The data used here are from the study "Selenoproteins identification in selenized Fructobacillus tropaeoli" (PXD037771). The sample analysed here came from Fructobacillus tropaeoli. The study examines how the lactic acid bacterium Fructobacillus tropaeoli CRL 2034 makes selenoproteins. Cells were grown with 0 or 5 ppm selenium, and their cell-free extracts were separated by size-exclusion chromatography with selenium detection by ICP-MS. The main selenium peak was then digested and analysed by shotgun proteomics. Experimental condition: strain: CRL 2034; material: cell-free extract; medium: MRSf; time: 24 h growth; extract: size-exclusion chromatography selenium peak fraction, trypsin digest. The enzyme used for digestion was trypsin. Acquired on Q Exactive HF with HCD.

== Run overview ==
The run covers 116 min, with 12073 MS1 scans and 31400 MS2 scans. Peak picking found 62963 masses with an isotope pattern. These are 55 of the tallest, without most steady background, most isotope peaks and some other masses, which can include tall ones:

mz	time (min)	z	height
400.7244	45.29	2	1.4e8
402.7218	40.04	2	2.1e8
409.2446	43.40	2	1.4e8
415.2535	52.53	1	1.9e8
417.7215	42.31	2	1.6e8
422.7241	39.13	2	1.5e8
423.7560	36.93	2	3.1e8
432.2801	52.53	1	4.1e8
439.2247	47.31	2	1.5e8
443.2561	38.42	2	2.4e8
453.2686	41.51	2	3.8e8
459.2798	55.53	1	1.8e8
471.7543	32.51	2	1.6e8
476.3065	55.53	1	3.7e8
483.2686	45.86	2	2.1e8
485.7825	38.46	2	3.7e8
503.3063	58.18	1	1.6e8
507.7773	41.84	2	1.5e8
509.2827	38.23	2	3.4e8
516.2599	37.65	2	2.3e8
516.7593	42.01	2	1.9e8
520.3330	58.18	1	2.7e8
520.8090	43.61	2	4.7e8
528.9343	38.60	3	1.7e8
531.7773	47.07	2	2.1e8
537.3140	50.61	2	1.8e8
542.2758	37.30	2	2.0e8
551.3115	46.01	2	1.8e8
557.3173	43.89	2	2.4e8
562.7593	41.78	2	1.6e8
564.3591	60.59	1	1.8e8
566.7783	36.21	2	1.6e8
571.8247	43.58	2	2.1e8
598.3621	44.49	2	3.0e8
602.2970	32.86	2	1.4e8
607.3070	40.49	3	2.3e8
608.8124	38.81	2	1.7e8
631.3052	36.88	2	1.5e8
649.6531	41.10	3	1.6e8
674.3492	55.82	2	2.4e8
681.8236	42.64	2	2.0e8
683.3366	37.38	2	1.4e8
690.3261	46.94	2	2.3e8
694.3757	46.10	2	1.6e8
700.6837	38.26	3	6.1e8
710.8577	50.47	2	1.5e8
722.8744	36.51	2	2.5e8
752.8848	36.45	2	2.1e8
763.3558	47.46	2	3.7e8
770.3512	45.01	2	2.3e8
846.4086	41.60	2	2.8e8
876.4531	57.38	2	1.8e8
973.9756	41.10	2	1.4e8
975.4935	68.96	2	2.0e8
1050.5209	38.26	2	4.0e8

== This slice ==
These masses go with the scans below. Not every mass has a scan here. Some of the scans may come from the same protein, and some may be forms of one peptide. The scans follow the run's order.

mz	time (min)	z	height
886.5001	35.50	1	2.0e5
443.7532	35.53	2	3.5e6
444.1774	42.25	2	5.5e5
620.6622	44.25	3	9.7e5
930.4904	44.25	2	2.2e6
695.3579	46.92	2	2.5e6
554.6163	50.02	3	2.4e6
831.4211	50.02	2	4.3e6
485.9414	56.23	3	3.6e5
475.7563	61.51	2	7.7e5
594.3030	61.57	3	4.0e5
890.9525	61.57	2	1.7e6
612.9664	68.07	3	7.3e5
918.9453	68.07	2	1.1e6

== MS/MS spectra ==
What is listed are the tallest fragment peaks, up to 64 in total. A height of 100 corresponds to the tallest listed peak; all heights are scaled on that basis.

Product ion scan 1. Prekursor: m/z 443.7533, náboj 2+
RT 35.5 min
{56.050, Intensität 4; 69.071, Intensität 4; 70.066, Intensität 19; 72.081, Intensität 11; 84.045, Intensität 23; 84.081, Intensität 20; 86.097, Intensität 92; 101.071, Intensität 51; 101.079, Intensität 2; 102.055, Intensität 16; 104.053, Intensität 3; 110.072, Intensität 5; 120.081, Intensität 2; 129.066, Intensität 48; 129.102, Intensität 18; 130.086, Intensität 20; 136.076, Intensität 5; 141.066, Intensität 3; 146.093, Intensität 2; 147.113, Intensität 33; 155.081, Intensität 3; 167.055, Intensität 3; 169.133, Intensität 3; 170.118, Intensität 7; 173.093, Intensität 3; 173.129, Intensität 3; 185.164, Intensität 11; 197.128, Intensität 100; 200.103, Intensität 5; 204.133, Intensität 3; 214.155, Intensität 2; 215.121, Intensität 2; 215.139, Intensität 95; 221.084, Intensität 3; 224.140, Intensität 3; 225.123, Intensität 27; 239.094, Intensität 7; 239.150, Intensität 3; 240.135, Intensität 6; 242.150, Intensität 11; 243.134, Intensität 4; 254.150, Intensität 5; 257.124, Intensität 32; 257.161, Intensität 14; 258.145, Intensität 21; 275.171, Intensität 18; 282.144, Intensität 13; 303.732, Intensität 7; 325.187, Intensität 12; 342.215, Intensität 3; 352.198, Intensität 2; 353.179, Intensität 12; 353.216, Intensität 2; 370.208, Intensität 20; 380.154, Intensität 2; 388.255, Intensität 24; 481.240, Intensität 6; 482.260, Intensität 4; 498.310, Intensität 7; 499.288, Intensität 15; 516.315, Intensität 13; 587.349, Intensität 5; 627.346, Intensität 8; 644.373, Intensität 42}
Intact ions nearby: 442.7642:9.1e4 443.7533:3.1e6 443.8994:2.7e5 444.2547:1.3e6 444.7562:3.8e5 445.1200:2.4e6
Peak identities:
  84.05 immonium E-H2O
  84.08 immonium K-NH3
  86.10 immonium L/I
  101.07 immonium Q
  102.06 a1
  129.07 GA internal
  129.10 y1-H2O
  130.09 y1-NH3
  147.11 y1
  200.10 AQ internal
  214.16 QL-CO internal
  215.14 a2
  225.12 b2-H2O
  242.15 QL internal
  243.13 b2
  257.12 GAQ internal
  257.16 y2-H2O
  258.15 y2-NH3
  275.17 y2
  282.14 b3-H2O
  353.18 b4-H2O
  370.21 QLQ internal
  388.26 y3
  481.24 b5-H2O
  499.29 y4-NH3
  516.32 y4
  587.35 y5
  627.35 y6-NH3
  644.37 y6
Possible peptides:
1. EIGAQLQK (confident, 99%)
From: Flagellum-specific peptidoglycan hydrolase FlgJ (FlgJ) (R53137_KAKDMLNK_01334, A0ABM9MZM7)

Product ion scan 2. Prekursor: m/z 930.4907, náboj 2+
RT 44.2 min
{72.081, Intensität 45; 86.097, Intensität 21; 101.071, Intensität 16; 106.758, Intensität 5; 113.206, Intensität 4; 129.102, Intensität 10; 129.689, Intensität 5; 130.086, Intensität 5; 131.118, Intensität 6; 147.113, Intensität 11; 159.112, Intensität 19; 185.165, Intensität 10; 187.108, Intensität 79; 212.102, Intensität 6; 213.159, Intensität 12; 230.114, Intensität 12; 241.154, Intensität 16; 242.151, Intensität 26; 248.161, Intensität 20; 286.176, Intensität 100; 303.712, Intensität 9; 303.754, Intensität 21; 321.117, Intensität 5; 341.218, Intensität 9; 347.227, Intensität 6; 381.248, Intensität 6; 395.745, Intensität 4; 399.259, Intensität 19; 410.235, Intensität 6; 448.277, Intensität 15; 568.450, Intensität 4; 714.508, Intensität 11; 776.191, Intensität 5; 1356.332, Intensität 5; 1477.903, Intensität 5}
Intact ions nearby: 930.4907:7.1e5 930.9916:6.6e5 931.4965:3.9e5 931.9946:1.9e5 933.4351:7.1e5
Peak identities:
  72.08 immonium V
  86.10 immonium L/I
  101.07 immonium Q
  129.10 y1-H2O
  130.09 y1-NH3
  147.11 y1
  159.11 a2
  185.17 VL-CO internal
  187.11 b2
  212.10 QT-H2O internal
  213.16 VL internal
  230.11 QT internal
  242.15 LQ internal
  248.16 y2
  286.18 b3
  341.22 VLQ internal
  347.23 y3
  381.25 b4-H2O
  399.26 b4
  448.28 y4
Possible peptides:
1. SVVLQTQEVENGQTVTK (probable, 90%)
From: Flagellum-specific peptidoglycan hydrolase FlgJ (FlgJ) (R53137_KAKDMLNK_01334, A0ABM9MZM7)

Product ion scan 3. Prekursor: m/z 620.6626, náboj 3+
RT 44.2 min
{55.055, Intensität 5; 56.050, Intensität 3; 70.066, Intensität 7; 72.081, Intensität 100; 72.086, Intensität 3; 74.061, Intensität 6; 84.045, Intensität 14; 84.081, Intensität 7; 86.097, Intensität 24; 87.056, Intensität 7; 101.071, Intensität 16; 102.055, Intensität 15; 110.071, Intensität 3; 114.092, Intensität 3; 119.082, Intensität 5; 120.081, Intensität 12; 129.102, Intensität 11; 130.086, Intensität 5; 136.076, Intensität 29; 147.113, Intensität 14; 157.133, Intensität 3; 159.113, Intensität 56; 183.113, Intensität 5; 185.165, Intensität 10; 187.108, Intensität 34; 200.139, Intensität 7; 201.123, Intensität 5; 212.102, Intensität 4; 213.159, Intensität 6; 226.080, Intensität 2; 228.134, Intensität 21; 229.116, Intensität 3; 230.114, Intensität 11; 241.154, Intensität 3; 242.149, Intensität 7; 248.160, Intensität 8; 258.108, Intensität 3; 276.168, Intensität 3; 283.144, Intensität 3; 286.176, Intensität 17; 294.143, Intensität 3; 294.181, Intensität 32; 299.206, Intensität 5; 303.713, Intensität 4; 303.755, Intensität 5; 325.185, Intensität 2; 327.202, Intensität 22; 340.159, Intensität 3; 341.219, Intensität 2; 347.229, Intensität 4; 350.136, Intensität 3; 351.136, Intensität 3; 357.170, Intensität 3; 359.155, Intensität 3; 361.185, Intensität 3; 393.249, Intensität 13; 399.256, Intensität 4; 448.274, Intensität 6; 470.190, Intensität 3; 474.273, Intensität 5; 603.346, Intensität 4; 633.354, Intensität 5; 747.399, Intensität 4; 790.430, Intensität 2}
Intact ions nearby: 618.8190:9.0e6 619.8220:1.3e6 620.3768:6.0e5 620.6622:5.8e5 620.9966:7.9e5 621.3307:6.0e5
Same neutral mass as scan 2, at another charge and at about the same time. The peaks in common include scan 2's b2, b3, b4, y1, y2, y3 and y4.
Peak identities:
  72.08 immonium V
  74.06 y1^2
  84.05 immonium E-H2O
  84.08 immonium K-NH3
  86.10 immonium L/I
  87.06 immonium N
  101.07 immonium Q
  102.06 immonium E
  129.10 y1-H2O
  130.09 y1-NH3
  147.11 y1
  159.11 a2
  183.11 TV-H2O internal
  185.17 VL-CO internal
  187.11 b2
  201.12 TV internal
  212.10 QT-H2O internal
  213.16 VL internal
  230.11 QT internal
  242.15 LQ internal
  248.16 y2
  258.11 QE internal
  286.18 b3
  341.22 VLQ internal
  347.23 y3
  359.16 TQE internal
  399.26 b4
  448.27 y4
  633.35 y6
  747.40 y7
Possible peptides:
1. SVVLQTQEVENGQTVTK (confident, 99%)
From: Flagellum-specific peptidoglycan hydrolase FlgJ (FlgJ) (R53137_KAKDMLNK_01334, A0ABM9MZM7)

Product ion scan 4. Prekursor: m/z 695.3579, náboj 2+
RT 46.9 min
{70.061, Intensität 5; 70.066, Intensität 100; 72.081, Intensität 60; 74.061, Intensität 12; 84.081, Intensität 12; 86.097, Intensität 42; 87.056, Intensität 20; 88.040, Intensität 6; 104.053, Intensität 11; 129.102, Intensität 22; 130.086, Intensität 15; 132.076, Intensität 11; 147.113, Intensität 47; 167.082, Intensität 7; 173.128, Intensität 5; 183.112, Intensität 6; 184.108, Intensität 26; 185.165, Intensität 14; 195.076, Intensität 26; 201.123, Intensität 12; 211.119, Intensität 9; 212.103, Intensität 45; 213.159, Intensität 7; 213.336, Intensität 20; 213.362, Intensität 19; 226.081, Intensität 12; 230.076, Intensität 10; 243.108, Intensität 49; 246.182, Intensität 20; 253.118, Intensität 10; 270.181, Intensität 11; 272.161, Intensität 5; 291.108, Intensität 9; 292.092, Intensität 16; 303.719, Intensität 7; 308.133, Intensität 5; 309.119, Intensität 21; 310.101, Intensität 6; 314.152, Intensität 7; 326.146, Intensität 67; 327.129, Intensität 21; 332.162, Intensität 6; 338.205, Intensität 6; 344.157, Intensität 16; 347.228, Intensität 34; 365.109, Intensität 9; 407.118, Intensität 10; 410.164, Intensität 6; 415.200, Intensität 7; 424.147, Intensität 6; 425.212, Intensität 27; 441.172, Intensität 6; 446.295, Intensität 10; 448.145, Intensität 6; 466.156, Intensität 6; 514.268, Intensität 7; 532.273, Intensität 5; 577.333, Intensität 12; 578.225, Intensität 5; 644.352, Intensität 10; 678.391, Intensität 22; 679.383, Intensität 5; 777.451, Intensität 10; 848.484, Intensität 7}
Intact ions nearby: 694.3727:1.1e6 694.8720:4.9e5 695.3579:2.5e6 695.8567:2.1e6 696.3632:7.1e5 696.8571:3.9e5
Peak identities:
  70.07 immonium P
  72.08 immonium V
  74.06 immonium T
  84.08 immonium K-NH3
  87.06 a1
  88.04 immonium D
  104.05 immonium M
  129.10 y1-H2O
  130.09 y1-NH3
  147.11 y1
  173.13 VT-CO internal
  183.11 VT-H2O internal
  184.11 a2
  195.08 b2-NH3
  201.12 VT internal
  212.10 b2
  230.08 ND internal
  246.18 y2
  272.16 TAV internal
  308.13 b3-H2O
  309.12 b3-NH3
  314.15 VTM-H2O internal
  326.15 b3
  327.13 PND internal
  332.16 VTM internal
  347.23 y3
  424.15 b4-NH3
  441.17 b4
  446.30 y4
  577.33 y5
  678.39 y6
  777.45 y7
  848.48 y8
Possible peptides:
1. NPNDTAVTMVTVK (confident, 99%)
From: Flagellum-specific peptidoglycan hydrolase FlgJ (FlgJ) (R53137_KAKDMLNK_01334, A0ABM9MZM7)

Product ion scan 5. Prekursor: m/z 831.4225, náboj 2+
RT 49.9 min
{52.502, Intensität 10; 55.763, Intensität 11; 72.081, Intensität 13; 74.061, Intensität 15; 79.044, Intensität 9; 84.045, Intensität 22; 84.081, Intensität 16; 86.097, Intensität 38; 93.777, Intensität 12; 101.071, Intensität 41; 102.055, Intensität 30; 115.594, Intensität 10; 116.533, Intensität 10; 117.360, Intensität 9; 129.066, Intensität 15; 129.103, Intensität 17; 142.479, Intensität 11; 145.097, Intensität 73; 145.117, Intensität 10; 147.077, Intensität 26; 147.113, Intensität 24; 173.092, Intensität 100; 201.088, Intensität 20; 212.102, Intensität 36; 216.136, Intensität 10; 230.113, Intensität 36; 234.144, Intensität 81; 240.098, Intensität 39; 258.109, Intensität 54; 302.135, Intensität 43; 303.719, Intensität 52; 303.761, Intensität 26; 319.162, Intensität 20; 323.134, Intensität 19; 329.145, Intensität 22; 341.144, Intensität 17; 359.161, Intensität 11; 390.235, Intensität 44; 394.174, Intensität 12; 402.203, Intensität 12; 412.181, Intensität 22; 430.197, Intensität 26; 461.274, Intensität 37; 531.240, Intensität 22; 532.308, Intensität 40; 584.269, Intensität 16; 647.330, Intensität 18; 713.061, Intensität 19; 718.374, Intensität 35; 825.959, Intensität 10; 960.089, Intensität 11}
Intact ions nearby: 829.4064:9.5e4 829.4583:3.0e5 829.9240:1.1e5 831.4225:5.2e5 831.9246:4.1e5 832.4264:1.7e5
Peak identities:
  72.08 immonium V
  74.06 a1
  84.05 immonium E-H2O
  84.08 immonium K-NH3
  86.10 immonium L/I
  101.07 immonium Q
  102.06 immonium E
  129.07 AG internal
  129.10 y1-H2O
  145.10 a2
  147.11 y1
  173.09 b2
  201.09 AE internal
  212.10 QT-H2O internal
  216.14 y2-H2O
  230.11 QT internal
  234.14 y2
  240.10 EQ-H2O internal
  258.11 EQ internal
  302.14 b3
  329.15 AEQ internal
  390.24 y4
  412.18 b4-H2O
  430.20 b4
  461.27 y5
  531.24 b5
  532.31 y6
  584.27 b6-H2O
  647.33 y7
  718.37 y8
Possible peptides:
1. TAEQTAQTIADAAGVSK (confident, 99%)
From: Flagellum-specific peptidoglycan hydrolase FlgJ (FlgJ) (R53137_KAKDMLNK_01334, A0ABM9MZM7)

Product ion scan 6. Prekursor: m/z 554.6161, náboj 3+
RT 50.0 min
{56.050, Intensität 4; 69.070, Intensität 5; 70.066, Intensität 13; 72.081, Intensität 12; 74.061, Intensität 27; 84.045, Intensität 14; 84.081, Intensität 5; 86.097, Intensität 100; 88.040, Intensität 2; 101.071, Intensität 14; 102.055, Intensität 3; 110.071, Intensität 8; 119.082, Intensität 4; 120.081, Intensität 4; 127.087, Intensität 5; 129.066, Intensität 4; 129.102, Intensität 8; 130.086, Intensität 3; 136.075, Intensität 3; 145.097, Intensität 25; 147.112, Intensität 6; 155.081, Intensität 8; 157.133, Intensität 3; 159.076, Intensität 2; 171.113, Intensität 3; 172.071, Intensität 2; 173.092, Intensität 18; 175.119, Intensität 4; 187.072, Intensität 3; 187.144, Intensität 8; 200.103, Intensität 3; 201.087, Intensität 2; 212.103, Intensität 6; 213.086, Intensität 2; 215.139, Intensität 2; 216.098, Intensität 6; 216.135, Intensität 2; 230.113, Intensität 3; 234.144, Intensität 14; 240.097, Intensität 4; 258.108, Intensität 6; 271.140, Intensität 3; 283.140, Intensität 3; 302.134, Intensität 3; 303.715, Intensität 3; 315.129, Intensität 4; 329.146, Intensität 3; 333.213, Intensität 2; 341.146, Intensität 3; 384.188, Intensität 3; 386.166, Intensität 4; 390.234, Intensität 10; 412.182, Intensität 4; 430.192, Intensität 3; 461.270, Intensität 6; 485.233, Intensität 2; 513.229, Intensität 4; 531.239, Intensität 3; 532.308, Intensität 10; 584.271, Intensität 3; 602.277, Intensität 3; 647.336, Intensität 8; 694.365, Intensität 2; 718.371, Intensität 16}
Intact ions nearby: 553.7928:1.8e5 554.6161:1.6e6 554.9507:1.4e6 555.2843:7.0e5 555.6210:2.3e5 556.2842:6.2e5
The same neutral mass as scan 5, at another charge and at about the same time. Shared peaks include that scan's b5, y1, y2, y4, y5, y6, y7 and y8.
Peak identities:
  72.08 immonium V
  74.06 y1^2
  84.05 immonium E-H2O
  84.08 immonium K-NH3
  86.10 immonium L/I
  88.04 immonium D
  101.07 immonium Q
  102.06 immonium E
  129.07 AG internal
  129.10 y1-H2O
  130.09 y1-NH3
  145.10 a2
  147.11 y1
  155.08 b2-H2O
  159.08 AD-CO internal
  173.09 b2
  187.07 AD internal
  187.14 TI-CO internal
  200.10 AQ internal
  201.09 AE internal
  212.10 QT-H2O internal
  215.14 TI internal
  216.14 y2-H2O
  230.11 QT internal
  234.14 y2
  240.10 EQ-H2O internal
  258.11 EQ internal
  302.13 b3
  315.13 DAAG internal
  329.15 AEQ internal
  333.21 y3
  390.23 y4
  412.18 b4-H2O
  430.19 b4
  461.27 y5
  513.23 b5-H2O
  531.24 b5
  532.31 y6
  584.27 b6-H2O
  602.28 b6
  647.34 y7
  718.37 y8
Possible peptides:
1. TAEQTAQTIADAAGVSK (confident, 99%)
From: Flagellum-specific peptidoglycan hydrolase FlgJ (FlgJ) (R53137_KAKDMLNK_01334, A0ABM9MZM7)

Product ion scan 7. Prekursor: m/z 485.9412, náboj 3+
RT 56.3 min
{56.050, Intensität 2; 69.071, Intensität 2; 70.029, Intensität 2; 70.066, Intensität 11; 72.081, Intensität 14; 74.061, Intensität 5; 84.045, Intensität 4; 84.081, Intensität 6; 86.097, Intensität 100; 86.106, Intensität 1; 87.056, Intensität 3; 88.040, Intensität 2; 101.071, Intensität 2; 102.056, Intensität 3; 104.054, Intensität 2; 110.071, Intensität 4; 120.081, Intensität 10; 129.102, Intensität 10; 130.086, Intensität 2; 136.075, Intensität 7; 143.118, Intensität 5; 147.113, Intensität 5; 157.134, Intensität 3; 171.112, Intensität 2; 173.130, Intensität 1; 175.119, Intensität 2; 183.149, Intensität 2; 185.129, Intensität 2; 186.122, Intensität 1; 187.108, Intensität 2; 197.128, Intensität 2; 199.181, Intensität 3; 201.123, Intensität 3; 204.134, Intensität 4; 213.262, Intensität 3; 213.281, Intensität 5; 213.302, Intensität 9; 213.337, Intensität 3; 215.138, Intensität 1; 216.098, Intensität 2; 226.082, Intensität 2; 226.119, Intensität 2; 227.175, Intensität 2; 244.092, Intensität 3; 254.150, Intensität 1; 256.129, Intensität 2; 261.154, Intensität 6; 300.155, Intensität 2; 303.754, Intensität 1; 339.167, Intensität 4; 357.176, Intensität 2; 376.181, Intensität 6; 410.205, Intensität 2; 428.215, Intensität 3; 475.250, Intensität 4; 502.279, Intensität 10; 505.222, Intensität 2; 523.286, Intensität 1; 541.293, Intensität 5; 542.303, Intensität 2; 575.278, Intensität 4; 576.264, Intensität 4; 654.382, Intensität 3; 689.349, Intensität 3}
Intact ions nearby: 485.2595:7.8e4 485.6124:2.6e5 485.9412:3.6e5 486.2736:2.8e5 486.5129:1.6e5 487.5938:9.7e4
Peak identities:
  70.07 immonium P
  74.06 y1^2
  84.05 immonium E-H2O
  84.08 immonium K-NH3
  86.10 immonium L/I
  102.06 immonium E
  129.10 y1-H2O
  130.09 y1-NH3
  147.11 y1
  157.13 AI-CO internal
  183.15 a2
  185.13 AI internal
  186.12 y2-H2O
  187.11 y2-NH3
  199.18 IL-CO internal
  204.13 y2
  227.18 IL internal
  256.13 PAS internal
  261.15 y3
  357.18 PAST internal
  376.18 y4
  428.22 PASTA internal
  505.22 y5
  523.29 b6-H2O
  541.29 b6
  576.26 y6
  654.38 b7
  689.35 y7
Possible peptides:
1. IPASTAILLAEN(deam)GGK (confident, 98%)
From: Flagellum-specific peptidoglycan hydrolase FlgJ (FlgJ) (R53137_KAKDMLNK_01334, A0ABM9MZM7)

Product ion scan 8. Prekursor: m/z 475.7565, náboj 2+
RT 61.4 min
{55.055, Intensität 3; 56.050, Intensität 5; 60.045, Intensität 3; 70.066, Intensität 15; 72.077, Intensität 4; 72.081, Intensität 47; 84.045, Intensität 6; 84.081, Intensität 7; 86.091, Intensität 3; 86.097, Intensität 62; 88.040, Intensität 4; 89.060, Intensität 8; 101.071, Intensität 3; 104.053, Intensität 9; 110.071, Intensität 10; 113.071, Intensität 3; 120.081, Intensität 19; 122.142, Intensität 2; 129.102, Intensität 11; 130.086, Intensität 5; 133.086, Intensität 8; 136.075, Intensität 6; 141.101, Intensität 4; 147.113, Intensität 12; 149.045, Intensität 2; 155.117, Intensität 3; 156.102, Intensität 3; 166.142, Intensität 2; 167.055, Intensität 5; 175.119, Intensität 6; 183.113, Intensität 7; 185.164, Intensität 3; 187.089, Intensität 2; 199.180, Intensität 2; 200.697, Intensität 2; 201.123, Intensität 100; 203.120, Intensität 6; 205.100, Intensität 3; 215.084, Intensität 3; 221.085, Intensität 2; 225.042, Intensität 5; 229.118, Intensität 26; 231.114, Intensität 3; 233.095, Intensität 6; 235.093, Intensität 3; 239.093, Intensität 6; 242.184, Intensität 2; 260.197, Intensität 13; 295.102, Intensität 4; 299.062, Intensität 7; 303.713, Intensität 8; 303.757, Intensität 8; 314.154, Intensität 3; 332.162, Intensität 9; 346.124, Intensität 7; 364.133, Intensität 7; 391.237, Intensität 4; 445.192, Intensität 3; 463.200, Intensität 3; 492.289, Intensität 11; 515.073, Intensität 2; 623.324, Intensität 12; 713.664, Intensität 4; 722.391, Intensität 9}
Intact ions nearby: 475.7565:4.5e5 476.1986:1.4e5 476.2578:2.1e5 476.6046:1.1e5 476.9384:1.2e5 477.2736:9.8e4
Peak identities:
  72.08 immonium V
  84.08 immonium K-NH3
  86.10 immonium L/I
  88.04 a1
  104.05 immonium M
  129.10 y1-H2O
  130.09 y1-NH3
  147.11 y1
  201.12 a2
  203.12 VM-CO internal
  205.10 MT-CO internal
  215.08 MT-H2O internal
  229.12 b2
  231.11 VM internal
  233.10 MT internal
  242.18 y2-H2O
  260.20 y2
  314.15 VMT-H2O internal
  332.16 VMT internal
  346.12 MTM-H2O internal
  364.13 MTM internal
  391.24 y3
  463.20 VMTM internal
  492.29 y4
  623.32 y5
  722.39 y6
Possible peptides:
1. DLVMTMLK (confident, 99%)
From: Flagellum-specific peptidoglycan hydrolase FlgJ (FlgJ) (R53137_KAKDMLNK_01334, A0ABM9MZM7)

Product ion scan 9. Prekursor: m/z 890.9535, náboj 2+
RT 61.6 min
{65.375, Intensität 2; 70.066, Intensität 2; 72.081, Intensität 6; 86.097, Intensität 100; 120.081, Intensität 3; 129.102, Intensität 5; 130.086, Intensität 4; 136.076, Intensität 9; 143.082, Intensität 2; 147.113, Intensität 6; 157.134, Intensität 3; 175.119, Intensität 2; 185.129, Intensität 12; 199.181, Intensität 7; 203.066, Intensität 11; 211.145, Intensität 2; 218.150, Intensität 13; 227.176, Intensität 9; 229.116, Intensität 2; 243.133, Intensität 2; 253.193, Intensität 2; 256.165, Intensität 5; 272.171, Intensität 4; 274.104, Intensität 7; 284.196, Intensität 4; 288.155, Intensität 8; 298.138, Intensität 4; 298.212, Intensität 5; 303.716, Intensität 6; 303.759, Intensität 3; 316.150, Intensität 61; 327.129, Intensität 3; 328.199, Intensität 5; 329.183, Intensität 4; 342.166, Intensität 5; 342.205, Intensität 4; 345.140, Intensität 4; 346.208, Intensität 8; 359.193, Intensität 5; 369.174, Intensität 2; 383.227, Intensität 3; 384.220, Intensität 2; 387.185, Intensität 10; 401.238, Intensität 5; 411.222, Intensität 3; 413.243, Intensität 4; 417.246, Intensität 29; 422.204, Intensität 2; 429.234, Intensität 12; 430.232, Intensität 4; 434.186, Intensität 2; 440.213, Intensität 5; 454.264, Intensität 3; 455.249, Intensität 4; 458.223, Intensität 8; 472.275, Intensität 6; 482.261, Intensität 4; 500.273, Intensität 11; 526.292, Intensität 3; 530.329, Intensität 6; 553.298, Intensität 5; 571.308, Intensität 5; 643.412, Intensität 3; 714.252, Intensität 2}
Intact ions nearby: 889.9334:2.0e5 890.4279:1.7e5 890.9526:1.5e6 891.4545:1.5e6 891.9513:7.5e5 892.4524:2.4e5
Peak identities:
  86.10 immonium L/I
  129.10 y1-H2O
  130.09 y1-NH3
  136.08 immonium Y
  143.08 AA internal
  147.11 y1
  157.13 LA-CO internal
  185.13 LA internal
  199.18 LL-CO internal
  203.07 b2
  218.15 y2
  227.18 LL internal
  229.12 DL internal
  256.17 LAA internal
  288.16 a3
  298.14 b3-H2O
  298.21 LLA internal
  316.15 b3
  328.20 y3-H2O
  329.18 y3-NH3
  346.21 y3
  401.24 a4
  411.22 b4-H2O
  417.25 y4
  429.23 b4
  472.28 a5
  482.26 b5-H2O
  500.27 b5
  530.33 y5
  553.30 b6-H2O
  571.31 b6
  643.41 y6
Possible peptides:
1. SDLLAAYSDSDLIAQAK (confident, 99%)
From: Flagellum-specific peptidoglycan hydrolase FlgJ (FlgJ) (R53137_KAKDMLNK_01334, A0ABM9MZM7)

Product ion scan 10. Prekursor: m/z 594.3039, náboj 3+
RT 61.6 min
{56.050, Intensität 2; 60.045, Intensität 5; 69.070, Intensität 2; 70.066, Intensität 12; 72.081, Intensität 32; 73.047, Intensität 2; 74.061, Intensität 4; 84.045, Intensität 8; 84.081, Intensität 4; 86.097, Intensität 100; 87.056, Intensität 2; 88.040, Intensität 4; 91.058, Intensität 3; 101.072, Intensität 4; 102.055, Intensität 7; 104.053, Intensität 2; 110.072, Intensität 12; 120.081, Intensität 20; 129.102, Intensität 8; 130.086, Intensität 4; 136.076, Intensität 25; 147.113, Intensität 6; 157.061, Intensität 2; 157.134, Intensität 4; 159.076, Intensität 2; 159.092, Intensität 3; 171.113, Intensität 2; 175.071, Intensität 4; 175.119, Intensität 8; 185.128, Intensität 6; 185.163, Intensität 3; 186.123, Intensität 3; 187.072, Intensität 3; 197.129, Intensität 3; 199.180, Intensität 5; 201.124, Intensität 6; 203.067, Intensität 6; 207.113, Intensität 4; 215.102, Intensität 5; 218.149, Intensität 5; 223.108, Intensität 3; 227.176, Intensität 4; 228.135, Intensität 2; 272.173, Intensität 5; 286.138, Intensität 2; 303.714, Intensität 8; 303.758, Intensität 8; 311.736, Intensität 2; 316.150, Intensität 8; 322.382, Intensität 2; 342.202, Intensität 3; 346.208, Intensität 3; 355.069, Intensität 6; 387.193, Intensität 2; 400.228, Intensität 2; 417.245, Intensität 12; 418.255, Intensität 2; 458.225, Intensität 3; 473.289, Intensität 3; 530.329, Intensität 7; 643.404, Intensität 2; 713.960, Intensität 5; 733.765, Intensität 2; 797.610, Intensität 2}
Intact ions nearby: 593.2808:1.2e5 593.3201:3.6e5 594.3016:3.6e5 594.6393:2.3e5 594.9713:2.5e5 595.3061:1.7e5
The same neutral mass as scan 9, in a different charge state and at about the same time. Shared peaks include scan 9's b2, b3, y1, y2, y3, y4 and y5.
Peak identities:
  60.05 a1
  74.06 y1^2
  84.05 immonium Q-NH3
  84.08 immonium K-NH3
  86.10 immonium L/I
  88.04 immonium D
  101.07 immonium Q
  129.10 y1-H2O
  130.09 y1-NH3
  136.08 immonium Y
  147.11 y1
  157.13 LA-CO internal
  175.07 a2
  185.13 LA internal
  199.18 LL-CO internal
  201.12 y2-NH3
  203.07 b2
  218.15 y2
  227.18 LL internal
  316.15 b3
  342.20 DLL internal
  346.21 y3
  417.25 y4
  530.33 y5
Possible peptides:
1. SDLLAAYSDSDLIAQAK (confident, 99%)
From: Flagellum-specific peptidoglycan hydrolase FlgJ (FlgJ) (R53137_KAKDMLNK_01334, A0ABM9MZM7)

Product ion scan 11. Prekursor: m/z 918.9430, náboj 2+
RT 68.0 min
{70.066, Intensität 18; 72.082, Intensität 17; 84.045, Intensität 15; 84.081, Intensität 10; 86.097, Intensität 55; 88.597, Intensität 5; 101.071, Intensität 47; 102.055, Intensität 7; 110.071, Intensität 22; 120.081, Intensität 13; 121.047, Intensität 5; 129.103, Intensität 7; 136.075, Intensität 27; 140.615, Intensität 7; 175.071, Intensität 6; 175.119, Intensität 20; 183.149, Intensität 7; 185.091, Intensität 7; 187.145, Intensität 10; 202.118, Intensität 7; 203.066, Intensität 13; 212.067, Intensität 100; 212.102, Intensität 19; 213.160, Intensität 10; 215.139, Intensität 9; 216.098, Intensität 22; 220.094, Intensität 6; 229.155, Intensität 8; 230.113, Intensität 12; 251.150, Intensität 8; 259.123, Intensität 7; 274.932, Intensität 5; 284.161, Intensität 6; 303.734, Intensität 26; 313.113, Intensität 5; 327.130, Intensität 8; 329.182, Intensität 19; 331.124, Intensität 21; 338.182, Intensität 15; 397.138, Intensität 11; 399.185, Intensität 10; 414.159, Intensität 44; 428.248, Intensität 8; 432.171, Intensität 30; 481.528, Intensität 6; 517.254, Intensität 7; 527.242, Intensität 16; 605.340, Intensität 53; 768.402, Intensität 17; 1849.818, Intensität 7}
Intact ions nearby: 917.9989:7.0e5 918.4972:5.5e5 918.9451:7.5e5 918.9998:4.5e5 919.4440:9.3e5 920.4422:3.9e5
Peak identities:
  70.07 immonium P
  72.08 immonium V
  84.05 immonium Q-NH3
  86.10 immonium L/I
  101.07 immonium Q
  120.08 immonium F
  136.08 immonium Y
  175.07 a2
  175.12 y1
  187.15 TL-CO internal
  202.12 QT-CO internal
  203.07 b2
  212.10 QT-H2O internal
  215.14 TL internal
  230.11 QT internal
  313.11 b3-H2O
  331.12 b3
  338.18 y2
  414.16 b4-H2O
  432.17 b4
  527.24 b5-H2O
  605.34 y5
  768.40 y6
Possible peptides:
1. SDQTLYDFVYPGIYR (confident, 99%)
From: Flagellum-specific peptidoglycan hydrolase FlgJ (FlgJ) (R53137_KAKDMLNK_01334, A0ABM9MZM7)

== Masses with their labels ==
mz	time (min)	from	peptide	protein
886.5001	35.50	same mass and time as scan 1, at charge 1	EIGAQLQK	Flagellum-specific peptidoglycan hydrolase FlgJ (FlgJ) (A0ABM9MZM7)
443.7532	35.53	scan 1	EIGAQLQK	Flagellum-specific peptidoglycan hydrolase FlgJ (FlgJ) (A0ABM9MZM7)
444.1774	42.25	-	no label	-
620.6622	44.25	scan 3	SVVLQTQEVENGQTVTK	Flagellum-specific peptidoglycan hydrolase FlgJ (FlgJ) (A0ABM9MZM7)
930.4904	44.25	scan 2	SVVLQTQEVENGQTVTK	Flagellum-specific peptidoglycan hydrolase FlgJ (FlgJ) (A0ABM9MZM7)
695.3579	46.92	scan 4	NPNDTAVTMVTVK	Flagellum-specific peptidoglycan hydrolase FlgJ (FlgJ) (A0ABM9MZM7)
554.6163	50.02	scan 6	TAEQTAQTIADAAGVSK	Flagellum-specific peptidoglycan hydrolase FlgJ (FlgJ) (A0ABM9MZM7)
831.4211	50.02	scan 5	TAEQTAQTIADAAGVSK	Flagellum-specific peptidoglycan hydrolase FlgJ (FlgJ) (A0ABM9MZM7)
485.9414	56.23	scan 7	IPASTAILLAEN(deam)GGK	Flagellum-specific peptidoglycan hydrolase FlgJ (FlgJ) (A0ABM9MZM7)
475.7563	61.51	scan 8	DLVMTMLK	Flagellum-specific peptidoglycan hydrolase FlgJ (FlgJ) (A0ABM9MZM7)
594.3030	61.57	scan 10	SDLLAAYSDSDLIAQAK	Flagellum-specific peptidoglycan hydrolase FlgJ (FlgJ) (A0ABM9MZM7)
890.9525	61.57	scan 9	SDLLAAYSDSDLIAQAK	Flagellum-specific peptidoglycan hydrolase FlgJ (FlgJ) (A0ABM9MZM7)
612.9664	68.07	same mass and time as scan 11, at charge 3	SDQTLYDFVYPGIYR	Flagellum-specific peptidoglycan hydrolase FlgJ (FlgJ) (A0ABM9MZM7)
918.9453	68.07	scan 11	SDQTLYDFVYPGIYR	Flagellum-specific peptidoglycan hydrolase FlgJ (FlgJ) (A0ABM9MZM7)

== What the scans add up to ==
- Scans 1, 2, 3, 4, 5, 6, 7, 8, 9, 10 and 11: 8 peptides of Flagellum-specific peptidoglycan hydrolase FlgJ (FlgJ) (R53137_KAKDMLNK_01334, A0ABM9MZM7). These scans cover residues 48-60, 67-74, 138-171, 183-197, 206-213, 231-245 and 311-327 of its 405 residues.